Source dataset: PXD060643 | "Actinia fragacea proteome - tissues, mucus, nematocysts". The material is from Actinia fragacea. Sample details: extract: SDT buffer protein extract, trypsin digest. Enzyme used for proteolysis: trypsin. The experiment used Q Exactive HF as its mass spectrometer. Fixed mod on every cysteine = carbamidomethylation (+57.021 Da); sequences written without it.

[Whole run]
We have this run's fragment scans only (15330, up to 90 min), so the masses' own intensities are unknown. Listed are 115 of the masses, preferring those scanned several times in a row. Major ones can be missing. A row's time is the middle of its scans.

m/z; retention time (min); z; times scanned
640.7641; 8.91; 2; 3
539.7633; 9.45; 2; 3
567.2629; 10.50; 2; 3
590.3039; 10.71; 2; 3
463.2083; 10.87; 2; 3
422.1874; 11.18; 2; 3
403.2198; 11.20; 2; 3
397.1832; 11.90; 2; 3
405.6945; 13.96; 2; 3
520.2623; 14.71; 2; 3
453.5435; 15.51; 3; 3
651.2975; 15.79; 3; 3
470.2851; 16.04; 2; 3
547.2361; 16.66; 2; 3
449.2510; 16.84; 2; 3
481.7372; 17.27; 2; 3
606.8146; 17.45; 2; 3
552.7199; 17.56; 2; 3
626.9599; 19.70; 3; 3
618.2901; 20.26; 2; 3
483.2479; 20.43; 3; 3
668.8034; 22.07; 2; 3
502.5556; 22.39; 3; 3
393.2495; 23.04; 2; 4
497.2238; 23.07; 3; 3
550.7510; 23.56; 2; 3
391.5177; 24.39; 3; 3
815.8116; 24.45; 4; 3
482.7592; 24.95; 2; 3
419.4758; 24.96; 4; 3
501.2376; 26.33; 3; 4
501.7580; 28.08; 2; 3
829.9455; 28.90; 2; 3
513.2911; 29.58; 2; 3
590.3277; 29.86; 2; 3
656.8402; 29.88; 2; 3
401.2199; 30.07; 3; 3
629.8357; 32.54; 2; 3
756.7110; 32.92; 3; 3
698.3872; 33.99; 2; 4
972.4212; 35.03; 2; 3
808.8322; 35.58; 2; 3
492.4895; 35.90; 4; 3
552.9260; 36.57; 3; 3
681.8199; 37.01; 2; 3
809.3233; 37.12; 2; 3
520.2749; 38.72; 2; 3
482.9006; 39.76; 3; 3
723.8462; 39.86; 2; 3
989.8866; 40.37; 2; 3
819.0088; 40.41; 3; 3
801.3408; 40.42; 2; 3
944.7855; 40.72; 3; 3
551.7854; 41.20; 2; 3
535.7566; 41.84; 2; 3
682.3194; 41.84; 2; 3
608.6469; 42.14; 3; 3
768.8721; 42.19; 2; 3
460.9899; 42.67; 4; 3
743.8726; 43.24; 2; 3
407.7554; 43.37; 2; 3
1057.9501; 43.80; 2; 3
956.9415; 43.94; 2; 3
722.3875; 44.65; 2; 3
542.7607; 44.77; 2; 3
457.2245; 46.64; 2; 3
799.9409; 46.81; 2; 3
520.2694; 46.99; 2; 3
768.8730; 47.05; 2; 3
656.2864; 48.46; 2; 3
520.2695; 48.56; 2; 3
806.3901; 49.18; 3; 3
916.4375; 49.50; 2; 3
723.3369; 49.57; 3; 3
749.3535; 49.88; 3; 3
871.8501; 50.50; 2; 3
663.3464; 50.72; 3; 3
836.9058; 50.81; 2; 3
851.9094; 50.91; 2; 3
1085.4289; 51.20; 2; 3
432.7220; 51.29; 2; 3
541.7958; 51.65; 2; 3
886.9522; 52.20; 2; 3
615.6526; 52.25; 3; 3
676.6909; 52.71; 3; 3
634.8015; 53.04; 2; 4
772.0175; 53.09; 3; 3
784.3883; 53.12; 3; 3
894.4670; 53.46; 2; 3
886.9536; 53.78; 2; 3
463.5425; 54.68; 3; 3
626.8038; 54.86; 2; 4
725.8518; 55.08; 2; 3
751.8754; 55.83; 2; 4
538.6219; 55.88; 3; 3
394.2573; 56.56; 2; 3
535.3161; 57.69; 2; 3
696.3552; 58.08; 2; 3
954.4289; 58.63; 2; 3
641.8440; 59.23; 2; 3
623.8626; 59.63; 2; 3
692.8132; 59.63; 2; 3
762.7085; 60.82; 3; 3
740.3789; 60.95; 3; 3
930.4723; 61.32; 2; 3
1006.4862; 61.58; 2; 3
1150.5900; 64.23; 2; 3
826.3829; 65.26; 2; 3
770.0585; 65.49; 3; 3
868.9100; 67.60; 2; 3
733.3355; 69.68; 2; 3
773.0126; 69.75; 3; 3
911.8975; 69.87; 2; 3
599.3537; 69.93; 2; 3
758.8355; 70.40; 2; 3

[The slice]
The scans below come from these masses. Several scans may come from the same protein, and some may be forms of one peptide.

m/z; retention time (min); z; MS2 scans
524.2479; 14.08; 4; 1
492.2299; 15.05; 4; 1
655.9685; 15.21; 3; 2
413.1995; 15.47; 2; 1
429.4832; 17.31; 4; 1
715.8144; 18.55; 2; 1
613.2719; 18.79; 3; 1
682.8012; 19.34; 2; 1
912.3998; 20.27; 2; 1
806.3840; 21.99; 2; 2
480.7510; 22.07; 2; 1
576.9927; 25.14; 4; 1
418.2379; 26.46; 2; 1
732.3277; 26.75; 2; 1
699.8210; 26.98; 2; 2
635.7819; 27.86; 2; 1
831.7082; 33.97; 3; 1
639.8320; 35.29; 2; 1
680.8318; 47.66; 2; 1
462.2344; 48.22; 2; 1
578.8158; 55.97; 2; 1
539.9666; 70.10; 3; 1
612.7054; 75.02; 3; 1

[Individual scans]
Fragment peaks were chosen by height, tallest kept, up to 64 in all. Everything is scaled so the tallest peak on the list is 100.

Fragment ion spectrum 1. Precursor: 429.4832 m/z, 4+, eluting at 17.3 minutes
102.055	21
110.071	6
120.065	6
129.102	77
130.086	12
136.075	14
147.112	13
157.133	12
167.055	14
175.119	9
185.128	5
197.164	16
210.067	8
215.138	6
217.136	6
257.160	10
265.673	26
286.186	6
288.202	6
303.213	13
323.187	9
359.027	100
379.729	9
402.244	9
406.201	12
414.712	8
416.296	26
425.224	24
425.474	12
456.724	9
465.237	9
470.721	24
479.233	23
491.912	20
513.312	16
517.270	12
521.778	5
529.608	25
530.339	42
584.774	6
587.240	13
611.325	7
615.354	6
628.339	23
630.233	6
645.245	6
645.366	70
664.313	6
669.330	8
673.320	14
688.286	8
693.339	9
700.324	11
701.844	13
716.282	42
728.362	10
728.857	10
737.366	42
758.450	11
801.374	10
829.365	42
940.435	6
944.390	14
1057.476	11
Possible identities:
1. ANMPLLDAMLDKNIR | 0.80
2. something unlisted | 0.20
Protein: Alpha-aminoadipic semialdehyde synthase, mitochondrial-like (LOC116286530, A0A6P8GZJ6, Actinia tenebrosa), if the peptide is right
Fragment ions:
102.055	21	?
110.071	6	?
120.065	6	?
129.102	77	?
130.086	12	?
136.075	14	?
147.112	13	?
157.133	12	?
167.055	14	?
175.119	9	y1
185.128	5	?
197.164	16	?
210.067	8	?
215.138	6	?
217.136	6	?
257.160	10	y4-NH3²⁺
265.673	26	y4²⁺
286.186	6	?
288.202	6	y2
303.213	13	?
323.187	9	y5²⁺
359.027	100	?
379.729	9	y6²⁺
402.244	9	y3
406.201	12	?
414.712	8	?
416.296	26	?
425.224	24	p-NH3⁴⁺
425.474	12	p-NH3⁴⁺ isotope
456.724	9	?
465.237	9	?
470.721	24	?
479.233	23	?
491.912	20	?
513.312	16	y4-NH3
517.270	12	?
521.778	5	?
529.608	25	?
530.339	42	y4
584.774	6	?
587.240	13	?
611.325	7	?
615.354	6	?
628.339	23	y5-NH3
630.233	6	?
645.245	6	?
645.366	70	y5
664.313	6	?
669.330	8	?
673.320	14	?
688.286	8	?
693.339	9	?
700.324	11	?
701.844	13	?
716.282	42	?
728.362	10	?
728.857	10	?
737.366	42	b7-H2O
758.450	11	y6
801.374	10	?
829.365	42	?
940.435	6	?
944.390	14	?
1057.476	11	?

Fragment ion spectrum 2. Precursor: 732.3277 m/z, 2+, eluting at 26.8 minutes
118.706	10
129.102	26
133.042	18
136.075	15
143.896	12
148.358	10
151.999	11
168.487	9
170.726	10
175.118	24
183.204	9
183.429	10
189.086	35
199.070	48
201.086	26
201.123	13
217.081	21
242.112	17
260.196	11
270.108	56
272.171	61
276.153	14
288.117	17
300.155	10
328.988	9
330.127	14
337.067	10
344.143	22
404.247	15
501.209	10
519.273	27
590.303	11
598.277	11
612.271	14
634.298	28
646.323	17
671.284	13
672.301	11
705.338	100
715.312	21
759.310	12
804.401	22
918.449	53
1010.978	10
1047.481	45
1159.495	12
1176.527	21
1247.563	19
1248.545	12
Possible identities:
1. DTAEENVADDGSLK | 0.99
Protein: Endothelin-converting enzyme 1-like (LOC116300271, A0A6P8IE76, Actinia tenebrosa)
Fragment ions:
118.706	10	?
129.102	26	y1-H2O
133.042	18	?
136.075	15	?
143.896	12	?
148.358	10	?
151.999	11	?
168.487	9	?
170.726	10	?
175.118	24	?
183.204	9	?
183.429	10	?
189.086	35	a2
199.070	48	b2-H2O
201.086	26	int AE
201.123	13	int SL
217.081	21	b2
242.112	17	?
260.196	11	y2
270.108	56	b3-H2O
272.171	61	?
276.153	14	?
288.117	17	b3
300.155	10	?
328.988	9	?
330.127	14	int AEE
337.067	10	?
344.143	22	?
404.247	15	y4
501.209	10	?
519.273	27	y5
590.303	11	?
598.277	11	?
612.271	14	?
634.298	28	y6
646.323	17	?
671.284	13	?
672.301	11	?
705.338	100	y7
715.312	21	?
759.310	12	b7
804.401	22	y8
918.449	53	y9
1010.978	10	?
1047.481	45	y10
1159.495	12	y11-NH3
1176.527	21	y11
1247.563	19	y12
1248.545	12	?

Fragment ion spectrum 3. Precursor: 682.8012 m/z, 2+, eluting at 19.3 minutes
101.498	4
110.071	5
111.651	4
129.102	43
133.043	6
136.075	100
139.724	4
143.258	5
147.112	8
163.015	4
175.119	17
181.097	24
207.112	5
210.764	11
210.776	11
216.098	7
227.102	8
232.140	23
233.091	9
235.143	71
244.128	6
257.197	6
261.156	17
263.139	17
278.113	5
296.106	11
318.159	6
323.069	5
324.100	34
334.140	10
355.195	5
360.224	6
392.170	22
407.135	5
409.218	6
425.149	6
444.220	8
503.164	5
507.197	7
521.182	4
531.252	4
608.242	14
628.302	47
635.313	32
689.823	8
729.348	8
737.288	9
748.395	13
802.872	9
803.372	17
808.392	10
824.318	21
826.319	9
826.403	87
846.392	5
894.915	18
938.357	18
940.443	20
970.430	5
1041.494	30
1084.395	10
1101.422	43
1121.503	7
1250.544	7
Possible identities:
1. YCTNPTPSPDGR | 0.99
Protein: Uncharacterized protein LOC116293538 isoform X1 (LOC116293538, A0A6P8HKE0, Actinia tenebrosa)
Fragment ions:
101.498	4	?
110.071	5	?
111.651	4	?
129.102	43	?
133.043	6	Imm-C(cam)
136.075	100	Imm-Y
139.724	4	?
143.258	5	?
147.112	8	?
163.015	4	?
175.119	17	y1
181.097	24	?
207.112	5	?
210.764	11	?
210.776	11	?
216.098	7	int TN
227.102	8	?
232.140	23	y2
233.091	9	?
235.143	71	?
244.128	6	?
257.197	6	?
261.156	17	?
263.139	17	?
278.113	5	?
296.106	11	a2
318.159	6	?
323.069	5	?
324.100	34	b2
334.140	10	?
355.195	5	?
360.224	6	?
392.170	22	?
407.135	5	b3-H2O
409.218	6	?
425.149	6	b3
444.220	8	y4
503.164	5	?
507.197	7	?
521.182	4	b4-H2O
531.252	4	y5
608.242	14	?
628.302	47	y6
635.313	32	?
689.823	8	?
729.348	8	y7
737.288	9	b6
748.395	13	?
802.872	9	?
803.372	17	?
808.392	10	y8-H2O
824.318	21	?
826.319	9	?
826.403	87	y8
846.392	5	?
894.915	18	?
938.357	18	?
940.443	20	y9
970.430	5	?
1041.494	30	y10
1084.395	10	?
1101.422	43	?
1121.503	7	?
1250.544	7	?

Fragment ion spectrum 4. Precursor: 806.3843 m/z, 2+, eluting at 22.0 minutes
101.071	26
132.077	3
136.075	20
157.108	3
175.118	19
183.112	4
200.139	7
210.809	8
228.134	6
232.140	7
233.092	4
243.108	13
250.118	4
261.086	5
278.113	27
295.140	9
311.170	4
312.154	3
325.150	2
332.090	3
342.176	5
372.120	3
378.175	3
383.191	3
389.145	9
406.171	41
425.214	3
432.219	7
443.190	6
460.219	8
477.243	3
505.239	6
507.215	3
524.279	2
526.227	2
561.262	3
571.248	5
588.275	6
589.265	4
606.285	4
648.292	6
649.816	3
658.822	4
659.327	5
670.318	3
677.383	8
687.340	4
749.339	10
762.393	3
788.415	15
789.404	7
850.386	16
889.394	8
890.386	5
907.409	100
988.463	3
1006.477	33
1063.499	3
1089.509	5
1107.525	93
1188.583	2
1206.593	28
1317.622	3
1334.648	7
Possible identities:
1. YNQVTVGTTSEQER | 0.99
Protein: Endothelin-converting enzyme 1-like (LOC116300271, A0A6P8IE76, Actinia tenebrosa)
Fragment ions:
101.071	26	Imm-Q
132.077	3	?
136.075	20	Imm-Y
157.108	3	y1-H2O
175.118	19	y1
183.112	4	?
200.139	7	int QV-CO
210.809	8	?
228.134	6	int QV
232.140	7	?
233.092	4	?
243.108	13	int NQ
250.118	4	a2
261.086	5	b2-NH3
278.113	27	b2
295.140	9	?
311.170	4	?
312.154	3	?
325.150	2	?
332.090	3	?
342.176	5	int NQV
372.120	3	?
378.175	3	a3
383.191	3	?
389.145	9	b3-NH3
406.171	41	b3
425.214	3	?
432.219	7	y3
443.190	6	?
460.219	8	?
477.243	3	a4
505.239	6	b4
507.215	3	?
524.279	2	?
526.227	2	?
561.262	3	y4
571.248	5	?
588.275	6	b5-H2O
589.265	4	b5-NH3
606.285	4	b5
648.292	6	y5
649.816	3	?
658.822	4	y12-H2O²⁺
659.327	5	y12-H2O²⁺ isotope
670.318	3	?
677.383	8	?
687.340	4	b6-H2O
749.339	10	y6
762.393	3	?
788.415	15	?
789.404	7	?
850.386	16	y7
889.394	8	y8-H2O
890.386	5	y8-NH3
907.409	100	y8
988.463	3	y9-H2O
1006.477	33	y9
1063.499	3	?
1089.509	5	y10-H2O
1107.525	93	y10
1188.583	2	y11-H2O
1206.593	28	y11
1317.622	3	y12-NH3
1334.648	7	y12

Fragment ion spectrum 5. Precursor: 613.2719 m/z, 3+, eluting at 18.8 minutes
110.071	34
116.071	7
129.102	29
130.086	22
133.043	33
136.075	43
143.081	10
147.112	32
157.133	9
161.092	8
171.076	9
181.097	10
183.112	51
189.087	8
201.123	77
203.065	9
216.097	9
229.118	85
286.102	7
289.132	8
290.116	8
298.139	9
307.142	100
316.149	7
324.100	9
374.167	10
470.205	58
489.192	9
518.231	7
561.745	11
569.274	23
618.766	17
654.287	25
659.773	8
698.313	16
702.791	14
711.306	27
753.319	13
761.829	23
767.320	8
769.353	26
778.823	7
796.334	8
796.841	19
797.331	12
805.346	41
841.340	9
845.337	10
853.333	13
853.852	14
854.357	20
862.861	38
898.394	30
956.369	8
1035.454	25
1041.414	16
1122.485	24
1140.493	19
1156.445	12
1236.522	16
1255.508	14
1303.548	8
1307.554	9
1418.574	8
Possible identities:
1. LDSTNANSHEGE[Methyl]VYCK | 0.60
2. LDSTNANSHE[Methyl]GEVYCK | 0.10
3. something unlisted | 0.30
Protein: Cysteine and glycine-rich protein 1-like (LOC116306377, A0A6P8IYN5, Actinia tenebrosa), if the peptide is right
Fragment ions, assuming the first:
110.071	34	Imm-H
116.071	7	?
129.102	29	y1-H2O
130.086	22	y1-NH3
133.043	33	Imm-C(cam)
136.075	43	Imm-Y
143.081	10	?
147.112	32	y1
157.133	9	?
161.092	8	int ST-CO
171.076	9	int ST-H2O
181.097	10	?
183.112	51	?
189.087	8	int ST
201.123	77	a2
203.065	9	int DS
216.097	9	int TN
229.118	85	b2
286.102	7	?
289.132	8	y2-H2O
290.116	8	y2-NH3
298.139	9	b3-H2O
307.142	100	y2
316.149	7	b3
324.100	9	int YC
374.167	10	int STNA
470.205	58	y3
489.192	9	?
518.231	7	y8²⁺
561.745	11	y9²⁺
569.274	23	y4
618.766	17	y10²⁺
654.287	25	y11²⁺
659.773	8	?
698.313	16	b7-H2O
702.791	14	y12-NH3²⁺
711.306	27	y12²⁺
753.319	13	y13-NH3²⁺
761.829	23	y13²⁺
767.320	8	?
769.353	26	y6
778.823	7	?
796.334	8	y14-H2O²⁺
796.841	19	y14-NH3²⁺
797.331	12	?
805.346	41	y14²⁺
841.340	9	?
845.337	10	?
853.333	13	?
853.852	14	y15-H2O²⁺
854.357	20	y15-H2O²⁺ isotope
862.861	38	y15²⁺
898.394	30	y7
956.369	8	?
1035.454	25	y8
1041.414	16	?
1122.485	24	y9
1140.493	19	?
1156.445	12	?
1236.522	16	y10
1255.508	14	?
1303.548	8	?
1307.554	9	y11
1418.574	8	?

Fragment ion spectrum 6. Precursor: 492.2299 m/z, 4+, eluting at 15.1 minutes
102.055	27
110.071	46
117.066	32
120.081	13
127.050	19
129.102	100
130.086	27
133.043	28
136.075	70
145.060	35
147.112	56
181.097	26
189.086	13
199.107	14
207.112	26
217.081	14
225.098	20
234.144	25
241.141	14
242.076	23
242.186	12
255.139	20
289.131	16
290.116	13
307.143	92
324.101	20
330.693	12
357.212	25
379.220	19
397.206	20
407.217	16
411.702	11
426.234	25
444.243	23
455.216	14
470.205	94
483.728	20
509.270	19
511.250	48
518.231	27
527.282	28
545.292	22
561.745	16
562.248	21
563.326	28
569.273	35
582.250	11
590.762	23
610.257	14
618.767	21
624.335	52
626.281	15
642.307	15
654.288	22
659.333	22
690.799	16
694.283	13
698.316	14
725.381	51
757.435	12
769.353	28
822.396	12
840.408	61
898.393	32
Possible identities:
1. KLDSTNANSHEGE[Methyl]VYCK | 0.70
2. KLDSTNANSHE[Methyl]GEVYCK | 0.10
3. something unlisted | 0.20
Protein: Cysteine and glycine-rich protein 1-like (LOC116306377, A0A6P8IYN5, Actinia tenebrosa), if the peptide is right
Fragment ions, assuming the first:
102.055	27	Imm-E
110.071	46	Imm-H
117.066	32	?
120.081	13	?
127.050	19	?
129.102	100	y1-H2O
130.086	27	y1-NH3
133.043	28	Imm-C(cam)
136.075	70	Imm-Y
145.060	35	?
147.112	56	y1
181.097	26	?
189.086	13	int ST
199.107	14	?
207.112	26	?
217.081	14	?
225.098	20	int SH
234.144	25	?
241.141	14	?
242.076	23	?
242.186	12	b2
255.139	20	?
289.131	16	y2-H2O
290.116	13	y2-NH3
307.143	92	y2
324.101	20	int YC
330.693	12	?
357.212	25	b3
379.220	19	?
397.206	20	?
407.217	16	?
411.702	11	?
426.234	25	b4-H2O
444.243	23	b4
455.216	14	?
470.205	94	y3
483.728	20	?
509.270	19	?
511.250	48	?
518.231	27	y8²⁺
527.282	28	b5-H2O
545.292	22	b5
561.745	16	y9²⁺
562.248	21	y9²⁺ isotope
563.326	28	?
569.273	35	y4
582.250	11	?
590.762	23	b11-NH3²⁺
610.257	14	y10-NH3²⁺
618.767	21	y10²⁺
624.335	52	?
626.281	15	?
642.307	15	b6-NH3
654.288	22	y11²⁺
659.333	22	b6
690.799	16	b13-NH3²⁺
694.283	13	?
698.316	14	?
725.381	51	?
757.435	12	?
769.353	28	y6
822.396	12	?
840.408	61	?
898.393	32	y7

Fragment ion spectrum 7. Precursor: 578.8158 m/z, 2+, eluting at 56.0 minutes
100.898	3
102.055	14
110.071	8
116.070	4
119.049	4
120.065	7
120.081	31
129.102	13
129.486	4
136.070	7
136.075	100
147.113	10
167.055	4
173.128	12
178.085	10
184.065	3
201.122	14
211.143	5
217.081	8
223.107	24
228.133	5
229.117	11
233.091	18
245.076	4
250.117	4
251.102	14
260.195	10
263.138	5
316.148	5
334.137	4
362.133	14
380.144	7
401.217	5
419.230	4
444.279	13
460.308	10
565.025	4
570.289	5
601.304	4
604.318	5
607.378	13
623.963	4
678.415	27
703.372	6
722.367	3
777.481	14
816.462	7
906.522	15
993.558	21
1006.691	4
Possible identities:
1. YSEVAFSLLK | 0.99
Protein: chitinase (LOC116307000, A0A6P8J0J2, Actinia tenebrosa)
Fragment ions:
100.898	3	?
102.055	14	Imm-E
110.071	8	?
116.070	4	?
119.049	4	?
120.065	7	?
120.081	31	Imm-F
129.102	13	y1-H2O
129.486	4	?
136.070	7	?
136.075	100	Imm-Y
147.113	10	y1
167.055	4	?
173.128	12	int SL-CO
178.085	10	?
184.065	3	?
201.122	14	int SL
211.143	5	?
217.081	8	int SE
223.107	24	a2
228.133	5	?
229.117	11	int EV
233.091	18	b2-H2O
245.076	4	?
250.117	4	?
251.102	14	b2
260.195	10	y2
263.138	5	?
316.148	5	int SEV
334.137	4	?
362.133	14	b3-H2O
380.144	7	b3
401.217	5	?
419.230	4	int AFSL
444.279	13	?
460.308	10	y4
565.025	4	?
570.289	5	?
601.304	4	?
604.318	5	?
607.378	13	y5
623.963	4	?
678.415	27	y6
703.372	6	?
722.367	3	?
777.481	14	y7
816.462	7	?
906.522	15	y8
993.558	21	y9
1006.691	4	?

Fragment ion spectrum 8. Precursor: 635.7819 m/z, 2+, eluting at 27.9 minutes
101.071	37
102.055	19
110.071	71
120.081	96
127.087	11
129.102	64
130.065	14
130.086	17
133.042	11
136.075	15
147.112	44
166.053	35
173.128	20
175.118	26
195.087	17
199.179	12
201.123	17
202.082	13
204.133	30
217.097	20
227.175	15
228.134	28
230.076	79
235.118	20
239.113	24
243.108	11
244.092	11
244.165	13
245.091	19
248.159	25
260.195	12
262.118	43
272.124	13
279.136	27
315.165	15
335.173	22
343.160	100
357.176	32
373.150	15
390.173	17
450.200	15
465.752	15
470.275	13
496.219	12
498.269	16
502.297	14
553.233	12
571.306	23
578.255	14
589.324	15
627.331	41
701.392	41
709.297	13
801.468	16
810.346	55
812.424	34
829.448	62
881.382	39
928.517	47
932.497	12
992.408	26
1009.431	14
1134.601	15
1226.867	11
Possible identities:
1. FNQATMQDMGK | 0.99
Protein: Hemicentin-2-like (LOC116303020, A0A6P8IN86, Actinia tenebrosa)
Fragment ions:
101.071	37	Imm-Q
102.055	19	?
110.071	71	?
120.081	96	Imm-F
127.087	11	?
129.102	64	y1-H2O
130.065	14	?
130.086	17	y1-NH3
133.042	11	?
136.075	15	?
147.112	44	y1
166.053	35	?
173.128	20	?
175.118	26	?
195.087	17	?
199.179	12	?
201.123	17	?
202.082	13	?
204.133	30	y2
217.097	20	?
227.175	15	?
228.134	28	?
230.076	79	?
235.118	20	?
239.113	24	?
243.108	11	?
244.092	11	?
244.165	13	?
245.091	19	b2-NH3
248.159	25	?
260.195	12	?
262.118	43	b2
272.124	13	?
279.136	27	?
315.165	15	?
335.173	22	y3
343.160	100	?
357.176	32	?
373.150	15	b3-NH3
390.173	17	b3
450.200	15	y4
465.752	15	?
470.275	13	?
496.219	12	y9-H2O²⁺
498.269	16	?
502.297	14	?
553.233	12	?
571.306	23	?
578.255	14	y5
589.324	15	?
627.331	41	?
701.392	41	?
709.297	13	y6
801.468	16	?
810.346	55	y7
812.424	34	?
829.448	62	?
881.382	39	y8
928.517	47	?
932.497	12	?
992.408	26	y9-NH3
1009.431	14	y9
1134.601	15	?
1226.867	11	?

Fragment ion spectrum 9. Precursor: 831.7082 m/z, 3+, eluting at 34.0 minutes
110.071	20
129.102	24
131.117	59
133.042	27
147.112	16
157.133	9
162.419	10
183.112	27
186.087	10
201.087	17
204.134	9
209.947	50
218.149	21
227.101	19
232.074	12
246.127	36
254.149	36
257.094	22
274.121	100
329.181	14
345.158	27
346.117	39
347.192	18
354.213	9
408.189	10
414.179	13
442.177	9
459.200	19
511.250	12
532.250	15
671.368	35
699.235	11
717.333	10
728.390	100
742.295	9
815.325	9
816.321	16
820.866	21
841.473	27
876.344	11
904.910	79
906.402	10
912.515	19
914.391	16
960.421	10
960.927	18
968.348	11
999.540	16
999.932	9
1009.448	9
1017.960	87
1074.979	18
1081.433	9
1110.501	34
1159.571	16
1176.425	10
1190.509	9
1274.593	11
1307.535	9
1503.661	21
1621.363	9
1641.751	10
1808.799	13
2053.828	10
Possible identities:
1. ICANPEPAHGGDDCSALGPNIEAK | 0.99
Protein: Uncharacterized protein LOC116293538 isoform X1 (LOC116293538, A0A6P8HKE0, Actinia tenebrosa)
Fragment ions:
110.071	20	Imm-H
129.102	24	y1-H2O
131.117	59	?
133.042	27	Imm-C(cam)
147.112	16	y1
157.133	9	?
162.419	10	?
183.112	27	?
186.087	10	int AN
201.087	17	int EA
204.134	9	?
209.947	50	?
218.149	21	y2
227.101	19	int PE
232.074	12	int CA
246.127	36	a2
254.149	36	?
257.094	22	?
274.121	100	b2
329.181	14	y3-H2O
345.158	27	b3
346.117	39	int CAN
347.192	18	y3
354.213	9	?
408.189	10	?
414.179	13	?
442.177	9	b4-NH3
459.200	19	b4
511.250	12	?
532.250	15	int PEPAH
671.368	35	y6
699.235	11	?
717.333	10	?
728.390	100	y7
742.295	9	?
815.325	9	?
816.321	16	?
820.866	21	y16²⁺
841.473	27	y8
876.344	11	?
904.910	79	y18²⁺
906.402	10	?
912.515	19	y9
914.391	16	?
960.421	10	?
960.927	18	y19-NH3²⁺
968.348	11	?
999.540	16	y10
999.932	9	?
1009.448	9	y20-NH3²⁺
1017.960	87	y20²⁺
1074.979	18	y21²⁺
1081.433	9	?
1110.501	34	y22²⁺
1159.571	16	y11
1176.425	10	?
1190.509	9	y23²⁺
1274.593	11	y12
1307.535	9	?
1503.661	21	y15
1621.363	9	?
1641.751	10	?
1808.799	13	y18
2053.828	10	?

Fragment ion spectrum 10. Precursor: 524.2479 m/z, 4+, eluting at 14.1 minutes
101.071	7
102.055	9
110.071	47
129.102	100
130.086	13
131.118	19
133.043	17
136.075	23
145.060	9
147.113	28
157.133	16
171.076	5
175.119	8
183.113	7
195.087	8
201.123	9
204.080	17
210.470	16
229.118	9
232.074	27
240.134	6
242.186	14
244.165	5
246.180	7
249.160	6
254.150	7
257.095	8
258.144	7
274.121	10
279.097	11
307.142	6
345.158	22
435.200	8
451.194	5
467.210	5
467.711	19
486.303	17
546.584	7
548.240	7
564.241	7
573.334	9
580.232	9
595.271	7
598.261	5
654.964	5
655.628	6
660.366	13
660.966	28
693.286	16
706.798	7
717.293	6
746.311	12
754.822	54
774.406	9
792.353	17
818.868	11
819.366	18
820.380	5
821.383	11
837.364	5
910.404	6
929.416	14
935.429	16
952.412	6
Possible identities:
1. ICALKPSEHEHVEECQK | 0.99
Protein: Coadhesin-like (LOC116291854, A0A6P8HJ95, Actinia tenebrosa)
Fragment ions:
101.071	7	Imm-Q
102.055	9	Imm-E
110.071	47	Imm-H
129.102	100	y1-H2O
130.086	13	y1-NH3
131.118	19	?
133.043	17	Imm-C(cam)
136.075	23	?
145.060	9	?
147.113	28	y1
157.133	16	?
171.076	5	?
175.119	8	?
183.113	7	?
195.087	8	?
201.123	9	?
204.080	17	?
210.470	16	?
229.118	9	?
232.074	27	?
240.134	6	?
242.186	14	?
244.165	5	?
246.180	7	?
249.160	6	?
254.150	7	?
257.095	8	?
258.144	7	y2-NH3
274.121	10	b2
279.097	11	?
307.142	6	?
345.158	22	b3
435.200	8	y3
451.194	5	int PSEH
467.210	5	?
467.711	19	?
486.303	17	?
546.584	7	?
548.240	7	?
564.241	7	y4
573.334	9	?
580.232	9	int PSEHE
595.271	7	?
598.261	5	y9²⁺
654.964	5	?
655.628	6	?
660.366	13	?
660.966	28	y16³⁺
693.286	16	y5
706.798	7	?
717.293	6	int PSEHEH
746.311	12	y12-NH3²⁺
754.822	54	y12²⁺
774.406	9	?
792.353	17	y6
818.868	11	y13²⁺
819.366	18	y13²⁺ isotope
820.380	5	?
821.383	11	b14-H2O²⁺
837.364	5	?
910.404	6	b15²⁺
929.416	14	y7
935.429	16	?
952.412	6	?

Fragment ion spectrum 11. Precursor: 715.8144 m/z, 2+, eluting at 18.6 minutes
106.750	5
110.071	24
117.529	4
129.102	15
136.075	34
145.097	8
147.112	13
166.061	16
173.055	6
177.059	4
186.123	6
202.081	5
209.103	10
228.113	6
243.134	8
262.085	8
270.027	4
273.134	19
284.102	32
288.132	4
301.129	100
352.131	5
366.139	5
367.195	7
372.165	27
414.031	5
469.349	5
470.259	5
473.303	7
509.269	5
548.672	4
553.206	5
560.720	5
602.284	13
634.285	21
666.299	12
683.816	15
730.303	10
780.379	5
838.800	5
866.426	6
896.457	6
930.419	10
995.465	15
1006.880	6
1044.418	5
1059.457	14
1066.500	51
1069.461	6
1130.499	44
Possible identities:
1. YHAESISM[Oxidation]EGYK | 0.99
Protein: Cysteine and glycine-rich protein 1-like (LOC116306377, A0A6P8IYN5, Actinia tenebrosa)
Fragment ions:
106.750	5	?
110.071	24	Imm-H
117.529	4	?
129.102	15	y1-H2O
136.075	34	Imm-Y
145.097	8	?
147.112	13	y1
166.061	16	?
173.055	6	?
177.059	4	?
186.123	6	?
202.081	5	?
209.103	10	int HA
228.113	6	?
243.134	8	?
262.085	8	?
270.027	4	?
273.134	19	a2
284.102	32	?
288.132	4	?
301.129	100	b2
352.131	5	?
366.139	5	?
367.195	7	y3
372.165	27	b3
414.031	5	?
469.349	5	?
470.259	5	?
473.303	7	?
509.269	5	?
548.672	4	?
553.206	5	?
560.720	5	?
602.284	13	y11-CH4SO²⁺
634.285	21	y11²⁺
666.299	12	?
683.816	15	p-CH4SO²⁺
730.303	10	y6
780.379	5	?
838.800	5	?
866.426	6	y8-CH4SO
896.457	6	?
930.419	10	y8
995.465	15	y9-CH4SO
1006.880	6	?
1044.418	5	?
1059.457	14	y9
1066.500	51	y10-CH4SO
1069.461	6	?
1130.499	44	y10

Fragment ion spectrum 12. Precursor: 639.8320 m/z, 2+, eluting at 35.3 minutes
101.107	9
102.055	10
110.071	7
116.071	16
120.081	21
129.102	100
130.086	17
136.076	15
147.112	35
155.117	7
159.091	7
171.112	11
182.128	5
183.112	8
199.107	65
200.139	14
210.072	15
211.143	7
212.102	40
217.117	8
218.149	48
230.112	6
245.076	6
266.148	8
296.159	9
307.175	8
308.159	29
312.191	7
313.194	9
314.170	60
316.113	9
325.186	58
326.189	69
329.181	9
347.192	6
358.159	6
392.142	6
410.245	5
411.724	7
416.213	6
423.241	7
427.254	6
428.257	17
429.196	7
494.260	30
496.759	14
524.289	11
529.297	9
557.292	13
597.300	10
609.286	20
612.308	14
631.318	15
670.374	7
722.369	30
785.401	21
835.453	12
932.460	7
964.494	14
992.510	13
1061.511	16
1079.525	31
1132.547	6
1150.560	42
Possible identities:
1. KADEIIDFEAK | 0.99
Protein: Endothelin-converting enzyme 1-like (LOC116300271, A0A6P8IE76, Actinia tenebrosa)
Fragment ions:
101.107	9	a1
102.055	10	Imm-E
110.071	7	?
116.071	16	?
120.081	21	Imm-F
129.102	100	y1-H2O
130.086	17	y1-NH3
136.076	15	?
147.112	35	y1
155.117	7	?
159.091	7	?
171.112	11	?
182.128	5	b2-H2O
183.112	8	b2-NH3
199.107	65	?
200.139	14	b2
210.072	15	?
211.143	7	?
212.102	40	?
217.117	8	?
218.149	48	y2
230.112	6	?
245.076	6	?
266.148	8	?
296.159	9	?
307.175	8	?
308.159	29	?
312.191	7	?
313.194	9	?
314.170	60	?
316.113	9	int ADE
325.186	58	?
326.189	69	?
329.181	9	y3-H2O
347.192	6	y3
358.159	6	int DEI
392.142	6	int DFE
410.245	5	?
411.724	7	?
416.213	6	?
423.241	7	?
427.254	6	?
428.257	17	?
429.196	7	int ADEI
494.260	30	y4
496.759	14	?
524.289	11	?
529.297	9	a5
557.292	13	b5
597.300	10	?
609.286	20	y5
612.308	14	?
631.318	15	p-NH3²⁺
670.374	7	b6
722.369	30	y6
785.401	21	b7
835.453	12	y7
932.460	7	?
964.494	14	y8
992.510	13	?
1061.511	16	b9
1079.525	31	y9
1132.547	6	b10
1150.560	42	y10

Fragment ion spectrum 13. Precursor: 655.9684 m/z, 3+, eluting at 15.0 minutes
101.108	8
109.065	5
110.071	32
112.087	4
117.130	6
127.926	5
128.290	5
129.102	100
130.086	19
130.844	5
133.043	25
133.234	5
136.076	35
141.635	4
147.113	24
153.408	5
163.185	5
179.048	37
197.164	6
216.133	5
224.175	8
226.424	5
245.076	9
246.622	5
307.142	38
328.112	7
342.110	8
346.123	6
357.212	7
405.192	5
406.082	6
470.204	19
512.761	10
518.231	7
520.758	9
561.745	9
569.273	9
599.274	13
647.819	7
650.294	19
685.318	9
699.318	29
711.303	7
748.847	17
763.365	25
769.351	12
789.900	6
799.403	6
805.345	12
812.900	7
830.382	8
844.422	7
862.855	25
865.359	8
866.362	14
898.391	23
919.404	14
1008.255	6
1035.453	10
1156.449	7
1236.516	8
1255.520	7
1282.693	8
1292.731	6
Possible identities:
1. KLDSTNANSHEGE[Methyl]VYCK | 0.85
2. something unlisted | 0.15
Protein: Cysteine and glycine-rich protein 1-like (LOC116306377, A0A6P8IYN5, Actinia tenebrosa)
Fragment ions:
101.108	8	a1
109.065	5	?
110.071	32	Imm-H
112.087	4	?
117.130	6	?
127.926	5	?
128.290	5	?
129.102	100	y1-H2O
130.086	19	y1-NH3
130.844	5	?
133.043	25	Imm-C(cam)
133.234	5	?
136.076	35	Imm-Y
141.635	4	?
147.113	24	y1
153.408	5	?
163.185	5	?
179.048	37	?
197.164	6	?
216.133	5	?
224.175	8	b2-H2O
226.424	5	?
245.076	9	?
246.622	5	?
307.142	38	y2
328.112	7	?
342.110	8	?
346.123	6	?
357.212	7	b3
405.192	5	?
406.082	6	?
470.204	19	y3
512.761	10	?
518.231	7	y8²⁺
520.758	9	?
561.745	9	y9²⁺
569.273	9	y4
599.274	13	b11²⁺
647.819	7	?
650.294	19	p-NH3³⁺
685.318	9	?
699.318	29	b13²⁺
711.303	7	y12²⁺
748.847	17	b14²⁺
763.365	25	?
769.351	12	y6
789.900	6	?
799.403	6	?
805.345	12	y14²⁺
812.900	7	?
830.382	8	b15²⁺
844.422	7	b8
862.855	25	y15²⁺
865.359	8	?
866.362	14	?
898.391	23	y7
919.404	14	y16²⁺
1008.255	6	?
1035.453	10	y8
1156.449	7	?
1236.516	8	y10
1255.520	7	?
1282.693	8	?
1292.731	6	?

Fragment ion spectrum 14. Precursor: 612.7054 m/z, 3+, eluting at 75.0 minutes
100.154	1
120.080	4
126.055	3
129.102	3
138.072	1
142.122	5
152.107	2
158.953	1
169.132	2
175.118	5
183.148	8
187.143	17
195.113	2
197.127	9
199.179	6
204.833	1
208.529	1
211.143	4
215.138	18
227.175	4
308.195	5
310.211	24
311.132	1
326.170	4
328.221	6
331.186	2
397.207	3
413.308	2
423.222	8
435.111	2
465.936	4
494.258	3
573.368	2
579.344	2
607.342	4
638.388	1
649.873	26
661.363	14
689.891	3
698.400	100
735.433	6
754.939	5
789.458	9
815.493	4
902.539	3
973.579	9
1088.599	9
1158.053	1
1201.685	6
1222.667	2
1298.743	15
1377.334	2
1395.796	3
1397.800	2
Possible identities:
1. LTILPPIDALKPLFER | 0.99
Protein: alanine transaminase (LOC116300404, A0A6P8ICA3, Actinia tenebrosa)
Fragment ions:
100.154	1	?
120.080	4	Imm-F
126.055	3	?
129.102	3	?
138.072	1	?
142.122	5	?
152.107	2	?
158.953	1	?
169.132	2	?
175.118	5	y1
183.148	8	int LP-CO
187.143	17	a2
195.113	2	int PP
197.127	9	b2-H2O
199.179	6	int IL-CO
204.833	1	?
208.529	1	?
211.143	4	int LP
215.138	18	b2
227.175	4	int IL
308.195	5	int LPP
310.211	24	b3-H2O
311.132	1	?
326.170	4	int PID
328.221	6	b3
331.186	2	y5²⁺
397.207	3	int PIDA
413.308	2	?
423.222	8	int PPID
435.111	2	?
465.936	4	?
494.258	3	int PPIDA
573.368	2	?
579.344	2	?
607.342	4	int PPIDAL
638.388	1	int PIDALK
649.873	26	y11²⁺
661.363	14	y5
689.891	3	y12-NH3²⁺
698.400	100	y12²⁺
735.433	6	?
754.939	5	y13²⁺
789.458	9	y6
815.493	4	?
902.539	3	y7
973.579	9	y8
1088.599	9	y9
1158.053	1	?
1201.685	6	y10
1222.667	2	?
1298.743	15	y11
1377.334	2	?
1395.796	3	y12
1397.800	2	?

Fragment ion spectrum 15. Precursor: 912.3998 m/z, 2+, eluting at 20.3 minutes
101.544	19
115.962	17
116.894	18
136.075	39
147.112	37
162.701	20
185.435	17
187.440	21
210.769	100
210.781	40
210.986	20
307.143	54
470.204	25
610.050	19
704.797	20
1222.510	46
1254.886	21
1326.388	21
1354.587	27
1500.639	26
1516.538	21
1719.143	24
Compared with scan 13, the neutral mass is about 142.10 Da lighter. Shared peaks include scan 13's y1, y2 and y3.
Possible identities:
1. LDSTNANSHEGEVYCK | 0.90
Protein: Cysteine and glycine-rich protein 1-like (LOC116306377, A0A6P8IYN5, Actinia tenebrosa)
Fragment ions:
101.544	19	?
115.962	17	?
116.894	18	?
136.075	39	Imm-Y
147.112	37	y1
162.701	20	?
185.435	17	?
187.440	21	?
210.769	100	?
210.781	40	?
210.986	20	?
307.143	54	y2
470.204	25	y3
610.050	19	?
704.797	20	?
1222.510	46	y10
1254.886	21	?
1326.388	21	?
1354.587	27	b13
1500.639	26	?
1516.538	21	?
1719.143	24	?

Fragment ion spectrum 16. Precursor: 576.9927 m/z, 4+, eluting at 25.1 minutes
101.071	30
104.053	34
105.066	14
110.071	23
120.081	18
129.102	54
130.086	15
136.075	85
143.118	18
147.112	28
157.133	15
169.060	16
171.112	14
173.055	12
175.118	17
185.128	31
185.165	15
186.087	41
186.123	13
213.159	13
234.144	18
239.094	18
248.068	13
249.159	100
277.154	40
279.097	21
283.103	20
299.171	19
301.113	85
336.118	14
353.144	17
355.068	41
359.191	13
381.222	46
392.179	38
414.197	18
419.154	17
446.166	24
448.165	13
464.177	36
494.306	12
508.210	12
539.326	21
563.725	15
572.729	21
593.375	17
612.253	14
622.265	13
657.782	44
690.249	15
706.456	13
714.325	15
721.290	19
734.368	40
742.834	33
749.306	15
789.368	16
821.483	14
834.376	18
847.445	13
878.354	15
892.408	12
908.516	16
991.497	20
Possible identities:
1. SCQEQGMGLAVEHEHCYNR | 0.99
Protein: Uncharacterized protein LOC116293538 isoform X1 (LOC116293538, A0A6P8HKE0, Actinia tenebrosa)
Fragment ions:
101.071	30	Imm-Q
104.053	34	Imm-M
105.066	14	?
110.071	23	Imm-H
120.081	18	?
129.102	54	?
130.086	15	?
136.075	85	Imm-Y
143.118	18	?
147.112	28	?
157.133	15	?
169.060	16	?
171.112	14	?
173.055	12	?
175.118	17	y1
185.128	31	?
185.165	15	?
186.087	41	?
186.123	13	?
213.159	13	?
234.144	18	?
239.094	18	?
248.068	13	b2
249.159	100	?
277.154	40	?
279.097	21	?
283.103	20	?
299.171	19	?
301.113	85	?
336.118	14	?
353.144	17	?
355.068	41	?
359.191	13	?
381.222	46	?
392.179	38	?
414.197	18	?
419.154	17	?
446.166	24	int EQGM
448.165	13	?
464.177	36	?
494.306	12	?
508.210	12	y7²⁺
539.326	21	?
563.725	15	y8-H2O²⁺
572.729	21	y8²⁺
593.375	17	?
612.253	14	y4
622.265	13	y9²⁺
657.782	44	y10²⁺
690.249	15	b6
706.456	13	?
714.325	15	y11²⁺
721.290	19	?
734.368	40	?
742.834	33	y12²⁺
749.306	15	y5
789.368	16	?
821.483	14	?
834.376	18	?
847.445	13	?
878.354	15	y6
892.408	12	?
908.516	16	?
991.497	20	?

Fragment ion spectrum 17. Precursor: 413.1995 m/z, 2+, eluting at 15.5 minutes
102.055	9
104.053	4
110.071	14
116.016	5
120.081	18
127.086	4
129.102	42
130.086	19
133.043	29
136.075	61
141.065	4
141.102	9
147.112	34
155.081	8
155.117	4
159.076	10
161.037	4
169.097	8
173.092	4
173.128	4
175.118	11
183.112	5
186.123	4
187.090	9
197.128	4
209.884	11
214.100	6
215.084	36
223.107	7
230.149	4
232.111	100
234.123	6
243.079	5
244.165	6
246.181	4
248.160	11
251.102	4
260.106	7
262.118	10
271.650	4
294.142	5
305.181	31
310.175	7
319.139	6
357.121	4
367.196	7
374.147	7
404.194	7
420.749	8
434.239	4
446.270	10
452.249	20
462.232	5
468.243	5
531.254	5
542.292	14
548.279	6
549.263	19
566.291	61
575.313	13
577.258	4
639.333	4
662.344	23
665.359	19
Possible identities:
1. CVNFGTK | 0.99
Protein: Cysteine and glycine-rich protein 1-like (LOC116306377, A0A6P8IYN5, Actinia tenebrosa)
Fragment ions:
102.055	9	?
104.053	4	?
110.071	14	?
116.016	5	?
120.081	18	Imm-F
127.086	4	?
129.102	42	y1-H2O
130.086	19	y1-NH3
133.043	29	a1
136.075	61	?
141.065	4	int GT-H2O
141.102	9	?
147.112	34	y1
155.081	8	?
155.117	4	?
159.076	10	int GT
161.037	4	?
169.097	8	?
173.092	4	?
173.128	4	?
175.118	11	?
183.112	5	?
186.123	4	?
187.090	9	?
197.128	4	?
209.884	11	?
214.100	6	?
215.084	36	?
223.107	7	?
230.149	4	y2-H2O
232.111	100	a2
234.123	6	int NF-CO
243.079	5	?
244.165	6	?
246.181	4	?
248.160	11	y2
251.102	4	?
260.106	7	b2
262.118	10	int NF
271.650	4	?
294.142	5	?
305.181	31	y3
310.175	7	?
319.139	6	int NFG
357.121	4	b3-NH3
367.196	7	?
374.147	7	b3
404.194	7	p-H2O²⁺
420.749	8	?
434.239	4	y4-H2O
446.270	10	?
452.249	20	y4
462.232	5	?
468.243	5	?
531.254	5	?
542.292	14	?
548.279	6	y5-H2O
549.263	19	y5-NH3
566.291	61	y5
575.313	13	?
577.258	4	?
639.333	4	?
662.344	23	?
665.359	19	y6

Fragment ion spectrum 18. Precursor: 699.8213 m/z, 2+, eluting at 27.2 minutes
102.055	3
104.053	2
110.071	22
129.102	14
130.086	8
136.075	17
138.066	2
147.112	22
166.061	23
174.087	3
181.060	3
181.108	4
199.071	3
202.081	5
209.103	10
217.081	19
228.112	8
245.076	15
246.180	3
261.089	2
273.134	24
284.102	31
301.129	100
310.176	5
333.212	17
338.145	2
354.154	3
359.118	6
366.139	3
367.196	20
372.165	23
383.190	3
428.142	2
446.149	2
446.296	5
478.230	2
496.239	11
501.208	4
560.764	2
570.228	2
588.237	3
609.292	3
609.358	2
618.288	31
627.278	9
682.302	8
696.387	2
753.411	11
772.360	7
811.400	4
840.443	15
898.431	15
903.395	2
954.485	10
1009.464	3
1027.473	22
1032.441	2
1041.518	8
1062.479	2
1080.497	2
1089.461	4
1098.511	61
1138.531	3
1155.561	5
Possible identities:
1. YHAESIAMEGYK | 0.99
Protein: Cysteine and glycine-rich protein 1-like (LOC116306377, A0A6P8IYN5, Actinia tenebrosa)
Fragment ions:
102.055	3	Imm-E
104.053	2	Imm-M
110.071	22	Imm-H
129.102	14	y1-H2O
130.086	8	y1-NH3
136.075	17	Imm-Y
138.066	2	?
147.112	22	y1
166.061	23	?
174.087	3	?
181.060	3	?
181.108	4	int HA-CO
199.071	3	int ES-H2O
202.081	5	?
209.103	10	int HA
217.081	19	int ES
228.112	8	?
245.076	15	?
246.180	3	?
261.089	2	int ME
273.134	24	a2
284.102	31	?
301.129	100	b2
310.176	5	y2
333.212	17	?
338.145	2	int HAE
354.154	3	b3-H2O
359.118	6	?
366.139	3	?
367.196	20	y3
372.165	23	b3
383.190	3	?
428.142	2	?
446.149	2	?
446.296	5	?
478.230	2	y4-H2O
496.239	11	y4
501.208	4	b4
560.764	2	?
570.228	2	b5-H2O
588.237	3	b5
609.292	3	?
609.358	2	?
618.288	31	y11²⁺
627.278	9	y5
682.302	8	?
696.387	2	?
753.411	11	?
772.360	7	b7
811.400	4	y7
840.443	15	?
898.431	15	y8
903.395	2	b8
954.485	10	?
1009.464	3	y9-H2O
1027.473	22	y9
1032.441	2	b9
1041.518	8	?
1062.479	2	?
1080.497	2	y10-H2O
1089.461	4	b10
1098.511	61	y10
1138.531	3	?
1155.561	5	?

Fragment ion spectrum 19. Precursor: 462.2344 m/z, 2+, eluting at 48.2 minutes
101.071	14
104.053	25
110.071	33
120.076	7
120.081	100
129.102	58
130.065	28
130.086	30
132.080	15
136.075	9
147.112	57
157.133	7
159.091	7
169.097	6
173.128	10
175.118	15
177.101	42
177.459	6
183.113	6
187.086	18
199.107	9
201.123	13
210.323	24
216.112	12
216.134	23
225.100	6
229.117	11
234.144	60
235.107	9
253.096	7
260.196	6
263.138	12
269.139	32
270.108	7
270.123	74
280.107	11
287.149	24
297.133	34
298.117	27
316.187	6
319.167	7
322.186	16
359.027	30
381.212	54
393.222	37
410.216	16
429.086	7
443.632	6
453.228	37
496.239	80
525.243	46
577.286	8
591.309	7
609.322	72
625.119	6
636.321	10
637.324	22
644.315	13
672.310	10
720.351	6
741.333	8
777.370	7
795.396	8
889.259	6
Possible identities:
1. QWLDFSK | 0.99
Protein: chitinase (LOC116307000, A0A6P8J0J2, Actinia tenebrosa)
Fragment ions:
101.071	14	a1
104.053	25	?
110.071	33	?
120.076	7	?
120.081	100	Imm-F
129.102	58	y1-H2O
130.065	28	?
130.086	30	y1-NH3
132.080	15	?
136.075	9	?
147.112	57	y1
157.133	7	?
159.091	7	Imm-W
169.097	6	?
173.128	10	?
175.118	15	?
177.101	42	?
177.459	6	?
183.113	6	?
187.086	18	?
199.107	9	?
201.123	13	int LD-CO
210.323	24	?
216.112	12	?
216.134	23	y2-H2O
225.100	6	?
229.117	11	int LD
234.144	60	y2
235.107	9	int FS
253.096	7	?
260.196	6	?
263.138	12	?
269.139	32	?
270.108	7	?
270.123	74	?
280.107	11	?
287.149	24	a2
297.133	34	b2-H2O
298.117	27	b2-NH3
316.187	6	?
319.167	7	?
322.186	16	?
359.027	30	?
381.212	54	y3
393.222	37	?
410.216	16	b3-H2O
429.086	7	?
443.632	6	?
453.228	37	p-H2O²⁺
496.239	80	y4
525.243	46	b4-H2O
577.286	8	?
591.309	7	y5-H2O
609.322	72	y5
625.119	6	?
636.321	10	?
637.324	22	?
644.315	13	?
672.310	10	b5-H2O
720.351	6	?
741.333	8	?
777.370	7	?
795.396	8	y6
889.259	6	?

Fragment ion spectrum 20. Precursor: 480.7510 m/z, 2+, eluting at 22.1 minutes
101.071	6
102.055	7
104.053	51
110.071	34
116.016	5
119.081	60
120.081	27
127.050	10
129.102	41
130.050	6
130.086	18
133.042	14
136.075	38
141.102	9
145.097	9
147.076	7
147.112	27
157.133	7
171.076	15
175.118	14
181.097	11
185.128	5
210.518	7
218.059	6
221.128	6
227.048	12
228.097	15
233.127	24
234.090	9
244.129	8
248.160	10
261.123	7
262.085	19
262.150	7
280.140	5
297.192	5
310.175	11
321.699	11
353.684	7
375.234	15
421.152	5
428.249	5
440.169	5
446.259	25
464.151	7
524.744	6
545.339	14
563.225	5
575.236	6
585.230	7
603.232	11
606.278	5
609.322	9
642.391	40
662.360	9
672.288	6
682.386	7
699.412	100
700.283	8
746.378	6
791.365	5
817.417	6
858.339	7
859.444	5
Possible identities:
1. TCGPGIISR | 0.99
Protein: Uncharacterized protein LOC116293538 isoform X1 (LOC116293538, A0A6P8HKE0, Actinia tenebrosa)
Fragment ions:
101.071	6	?
102.055	7	?
104.053	51	?
110.071	34	?
116.016	5	?
119.081	60	?
120.081	27	?
127.050	10	?
129.102	41	?
130.050	6	?
130.086	18	?
133.042	14	Imm-C(cam)
136.075	38	?
141.102	9	?
145.097	9	?
147.076	7	?
147.112	27	?
157.133	7	?
171.076	15	?
175.118	14	y1
181.097	11	?
185.128	5	?
210.518	7	?
218.059	6	?
221.128	6	?
227.048	12	?
228.097	15	?
233.127	24	?
234.090	9	a2
244.129	8	?
248.160	10	?
261.123	7	?
262.085	19	b2
262.150	7	y2
280.140	5	?
297.192	5	?
310.175	11	?
321.699	11	y6²⁺
353.684	7	?
375.234	15	y3
421.152	5	?
428.249	5	?
440.169	5	?
446.259	25	?
464.151	7	?
524.744	6	?
545.339	14	y5
563.225	5	?
575.236	6	?
585.230	7	?
603.232	11	?
606.278	5	?
609.322	9	?
642.391	40	y6
662.360	9	?
672.288	6	?
682.386	7	y7-NH3
699.412	100	y7
700.283	8	?
746.378	6	?
791.365	5	?
817.417	6	?
858.339	7	?
859.444	5	y8
Probable co-eluting peptide: MPYCAAHYPTTK, charge 3, m/z 480.55; its peaks: y1 147.112, y2 248.160, y4 446.259, y5 609.322, y6 746.378, y7 817.417

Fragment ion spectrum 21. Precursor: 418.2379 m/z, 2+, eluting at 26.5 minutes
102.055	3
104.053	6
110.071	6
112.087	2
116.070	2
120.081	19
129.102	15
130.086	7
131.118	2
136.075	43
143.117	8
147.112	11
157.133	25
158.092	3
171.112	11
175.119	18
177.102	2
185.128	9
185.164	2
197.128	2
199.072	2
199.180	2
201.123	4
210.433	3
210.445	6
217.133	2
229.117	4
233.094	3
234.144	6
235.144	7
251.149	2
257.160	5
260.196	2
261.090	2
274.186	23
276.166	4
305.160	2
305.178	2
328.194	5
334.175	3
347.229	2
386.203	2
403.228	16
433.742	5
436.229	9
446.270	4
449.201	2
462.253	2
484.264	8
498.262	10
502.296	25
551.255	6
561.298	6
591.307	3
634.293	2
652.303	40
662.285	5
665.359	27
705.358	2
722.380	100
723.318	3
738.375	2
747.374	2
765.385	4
Possible identities:
1. IGYVEVR | 0.99
Protein: Coadhesin-like (LOC116291854, A0A6P8HJ95, Actinia tenebrosa)
Fragment ions:
102.055	3	Imm-E
104.053	6	?
110.071	6	?
112.087	2	Imm-R-NH3
116.070	2	?
120.081	19	?
129.102	15	?
130.086	7	?
131.118	2	?
136.075	43	Imm-Y
143.117	8	a2
147.112	11	?
157.133	25	?
158.092	3	y1-NH3
171.112	11	b2
175.119	18	y1
177.102	2	?
185.128	9	?
185.164	2	?
197.128	2	?
199.072	2	?
199.180	2	?
201.123	4	int VE-CO
210.433	3	?
210.445	6	?
217.133	2	?
229.117	4	int VE
233.094	3	?
234.144	6	?
235.144	7	?
251.149	2	?
257.160	5	y2-NH3
260.196	2	?
261.090	2	?
274.186	23	y2
276.166	4	?
305.160	2	?
305.178	2	?
328.194	5	?
334.175	3	b3
347.229	2	?
386.203	2	y3-NH3
403.228	16	y3
433.742	5	?
436.229	9	?
446.270	4	?
449.201	2	int GYVE
462.253	2	?
484.264	8	?
498.262	10	?
502.296	25	y4
551.255	6	?
561.298	6	?
591.307	3	?
634.293	2	?
652.303	40	?
662.285	5	?
665.359	27	y5
705.358	2	y6-NH3
722.380	100	y6
723.318	3	?
738.375	2	?
747.374	2	?
765.385	4	?

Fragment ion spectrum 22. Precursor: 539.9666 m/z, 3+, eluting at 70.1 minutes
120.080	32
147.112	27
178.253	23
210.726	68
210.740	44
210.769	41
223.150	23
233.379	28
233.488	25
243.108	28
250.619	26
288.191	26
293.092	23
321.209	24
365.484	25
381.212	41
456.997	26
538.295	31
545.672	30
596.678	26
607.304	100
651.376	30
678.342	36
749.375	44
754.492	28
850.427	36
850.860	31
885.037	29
Possible identities:
1. QNILSIVTAAPESFK | 0.99
Protein: Mucin-like protein isoform X1 (LOC116289128, A0A6P8H8M9, Actinia tenebrosa)
Fragment ions:
120.080	32	Imm-F
147.112	27	y1
178.253	23	?
210.726	68	?
210.740	44	?
210.769	41	?
223.150	23	?
233.379	28	?
233.488	25	?
243.108	28	b2
250.619	26	?
288.191	26	?
293.092	23	?
321.209	24	?
365.484	25	?
381.212	41	y3
456.997	26	?
538.295	31	b5-H2O
545.672	30	?
596.678	26	?
607.304	100	y5
651.376	30	b6-H2O
678.342	36	y6
749.375	44	y7
754.492	28	?
850.427	36	y8
850.860	31	?
885.037	29	?

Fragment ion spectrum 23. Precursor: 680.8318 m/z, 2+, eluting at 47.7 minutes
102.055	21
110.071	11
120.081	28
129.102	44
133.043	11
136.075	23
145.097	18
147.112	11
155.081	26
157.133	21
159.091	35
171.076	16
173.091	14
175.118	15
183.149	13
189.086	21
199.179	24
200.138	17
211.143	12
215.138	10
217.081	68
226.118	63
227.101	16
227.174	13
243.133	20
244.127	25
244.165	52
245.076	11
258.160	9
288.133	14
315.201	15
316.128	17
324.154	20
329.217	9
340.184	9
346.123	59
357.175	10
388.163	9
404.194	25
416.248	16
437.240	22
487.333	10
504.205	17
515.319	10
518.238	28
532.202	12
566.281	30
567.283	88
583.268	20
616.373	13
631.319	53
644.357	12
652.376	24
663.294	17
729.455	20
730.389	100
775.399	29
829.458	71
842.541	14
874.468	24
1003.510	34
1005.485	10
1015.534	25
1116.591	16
Possible identities:
1. TDEWVVLNCPK | 0.99
Protein: Uncharacterized protein LOC116293538 isoform X1 (LOC116293538, A0A6P8HKE0, Actinia tenebrosa)
Fragment ions:
102.055	21	Imm-E
110.071	11	?
120.081	28	?
129.102	44	y1-H2O
133.043	11	Imm-C(cam)
136.075	23	?
145.097	18	?
147.112	11	y1
155.081	26	?
157.133	21	?
159.091	35	Imm-W
171.076	16	?
173.091	14	?
175.118	15	?
183.149	13	?
189.086	21	a2
199.179	24	?
200.138	17	?
211.143	12	?
215.138	10	?
217.081	68	b2
226.118	63	?
227.101	16	?
227.174	13	?
243.133	20	?
244.127	25	?
244.165	52	y2
245.076	11	?
258.160	9	?
288.133	14	?
315.201	15	?
316.128	17	?
324.154	20	?
329.217	9	?
340.184	9	?
346.123	59	b3
357.175	10	?
388.163	9	int LNC
404.194	25	y3
416.248	16	?
437.240	22	?
487.333	10	?
504.205	17	a4
515.319	10	?
518.238	28	y4
532.202	12	b4
566.281	30	?
567.283	88	?
583.268	20	?
616.373	13	?
631.319	53	y5
644.357	12	?
652.376	24	?
663.294	17	?
729.455	20	?
730.389	100	y6
775.399	29	?
829.458	71	y7
842.541	14	?
874.468	24	?
1003.510	34	?
1005.485	10	?
1015.534	25	y8
1116.591	16	?

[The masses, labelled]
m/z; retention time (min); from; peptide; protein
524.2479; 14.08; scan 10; ICALKPSEHEHVEECQK; Coadhesin-like (A0A6P8HJ95)
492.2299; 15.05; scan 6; KLDSTNANSHEGE[Methyl]VYCK (uncertain); Cysteine and glycine-rich protein 1-like (A0A6P8IYN5), if the peptide is right
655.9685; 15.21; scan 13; KLDSTNANSHEGE[Methyl]VYCK; Cysteine and glycine-rich protein 1-like (A0A6P8IYN5)
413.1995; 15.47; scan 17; CVNFGTK; Cysteine and glycine-rich protein 1-like (A0A6P8IYN5)
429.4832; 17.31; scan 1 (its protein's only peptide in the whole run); ANMPLLDAMLDKNIR (uncertain); Alpha-aminoadipic semialdehyde synthase, mitochondrial-like (A0A6P8GZJ6), if the peptide is right (rests on one peptide)
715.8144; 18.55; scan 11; YHAESISM[Oxidation]EGYK; Cysteine and glycine-rich protein 1-like (A0A6P8IYN5)
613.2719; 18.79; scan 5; LDSTNANSHEGE[Methyl]VYCK (uncertain); Cysteine and glycine-rich protein 1-like (A0A6P8IYN5), if the peptide is right
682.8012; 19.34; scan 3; YCTNPTPSPDGR; Uncharacterized protein LOC116293538 isoform X1 (A0A6P8HKE0)
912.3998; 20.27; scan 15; LDSTNANSHEGEVYCK; Cysteine and glycine-rich protein 1-like (A0A6P8IYN5)
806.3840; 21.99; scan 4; YNQVTVGTTSEQER; Endothelin-converting enzyme 1-like (A0A6P8IE76)
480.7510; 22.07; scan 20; TCGPGIISR; Uncharacterized protein LOC116293538 isoform X1 (A0A6P8HKE0)
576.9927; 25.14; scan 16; SCQEQGMGLAVEHEHCYNR; Uncharacterized protein LOC116293538 isoform X1 (A0A6P8HKE0)
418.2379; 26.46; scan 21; IGYVEVR; Coadhesin-like (A0A6P8HJ95)
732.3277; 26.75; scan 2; DTAEENVADDGSLK; Endothelin-converting enzyme 1-like (A0A6P8IE76)
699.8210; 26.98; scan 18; YHAESIAMEGYK; Cysteine and glycine-rich protein 1-like (A0A6P8IYN5)
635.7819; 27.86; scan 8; FNQATMQDMGK; Hemicentin-2-like (A0A6P8IN86)
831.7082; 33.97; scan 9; ICANPEPAHGGDDCSALGPNIEAK; Uncharacterized protein LOC116293538 isoform X1 (A0A6P8HKE0)
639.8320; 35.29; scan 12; KADEIIDFEAK; Endothelin-converting enzyme 1-like (A0A6P8IE76)
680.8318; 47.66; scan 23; TDEWVVLNCPK; Uncharacterized protein LOC116293538 isoform X1 (A0A6P8HKE0)
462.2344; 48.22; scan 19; QWLDFSK; chitinase (A0A6P8J0J2)
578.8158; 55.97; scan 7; YSEVAFSLLK; chitinase (A0A6P8J0J2)
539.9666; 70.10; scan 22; QNILSIVTAAPESFK; Mucin-like protein isoform X1 (A0A6P8H8M9)
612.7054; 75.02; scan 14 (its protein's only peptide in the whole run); LTILPPIDALKPLFER; alanine transaminase (A0A6P8ICA3) (rests on one peptide)

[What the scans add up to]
- Scans 2, 4 and 12: 3 peptides of Endothelin-converting enzyme 1-like (LOC116300271, A0A6P8IE76, Actinia tenebrosa). These scans cover residues 281-291, 395-408 and 648-661 of its 765 residues.
- Scans 3, 9, 16, 20 and 23: 5 peptides of Uncharacterized protein LOC116293538 isoform X1 (LOC116293538, A0A6P8HKE0, Actinia tenebrosa). These scans cover residues 39-49, 1083-1091, 1219-1237, 1327-1350 and 1565-1576 of its 4574 residues.
- Scans 7 and 19: 2 peptides of chitinase (LOC116307000, A0A6P8J0J2, Actinia tenebrosa). These scans cover residues 260-266 and 332-341 of its 430 residues.
- Scans 10 and 21: 2 peptides of Coadhesin-like (LOC116291854, A0A6P8HJ95, Actinia tenebrosa). These scans cover residues 546-562 and 565-571 of its 611 residues.
- Scans 11, 13, 15, 17 and 18: 5 peptides of Cysteine and glycine-rich protein 1-like (LOC116306377, A0A6P8IYN5, Actinia tenebrosa). These scans cover residues 24-35, 69-75, 157-168 and 182-198 of its 223 residues. Scans 5 and 6 may belong here too.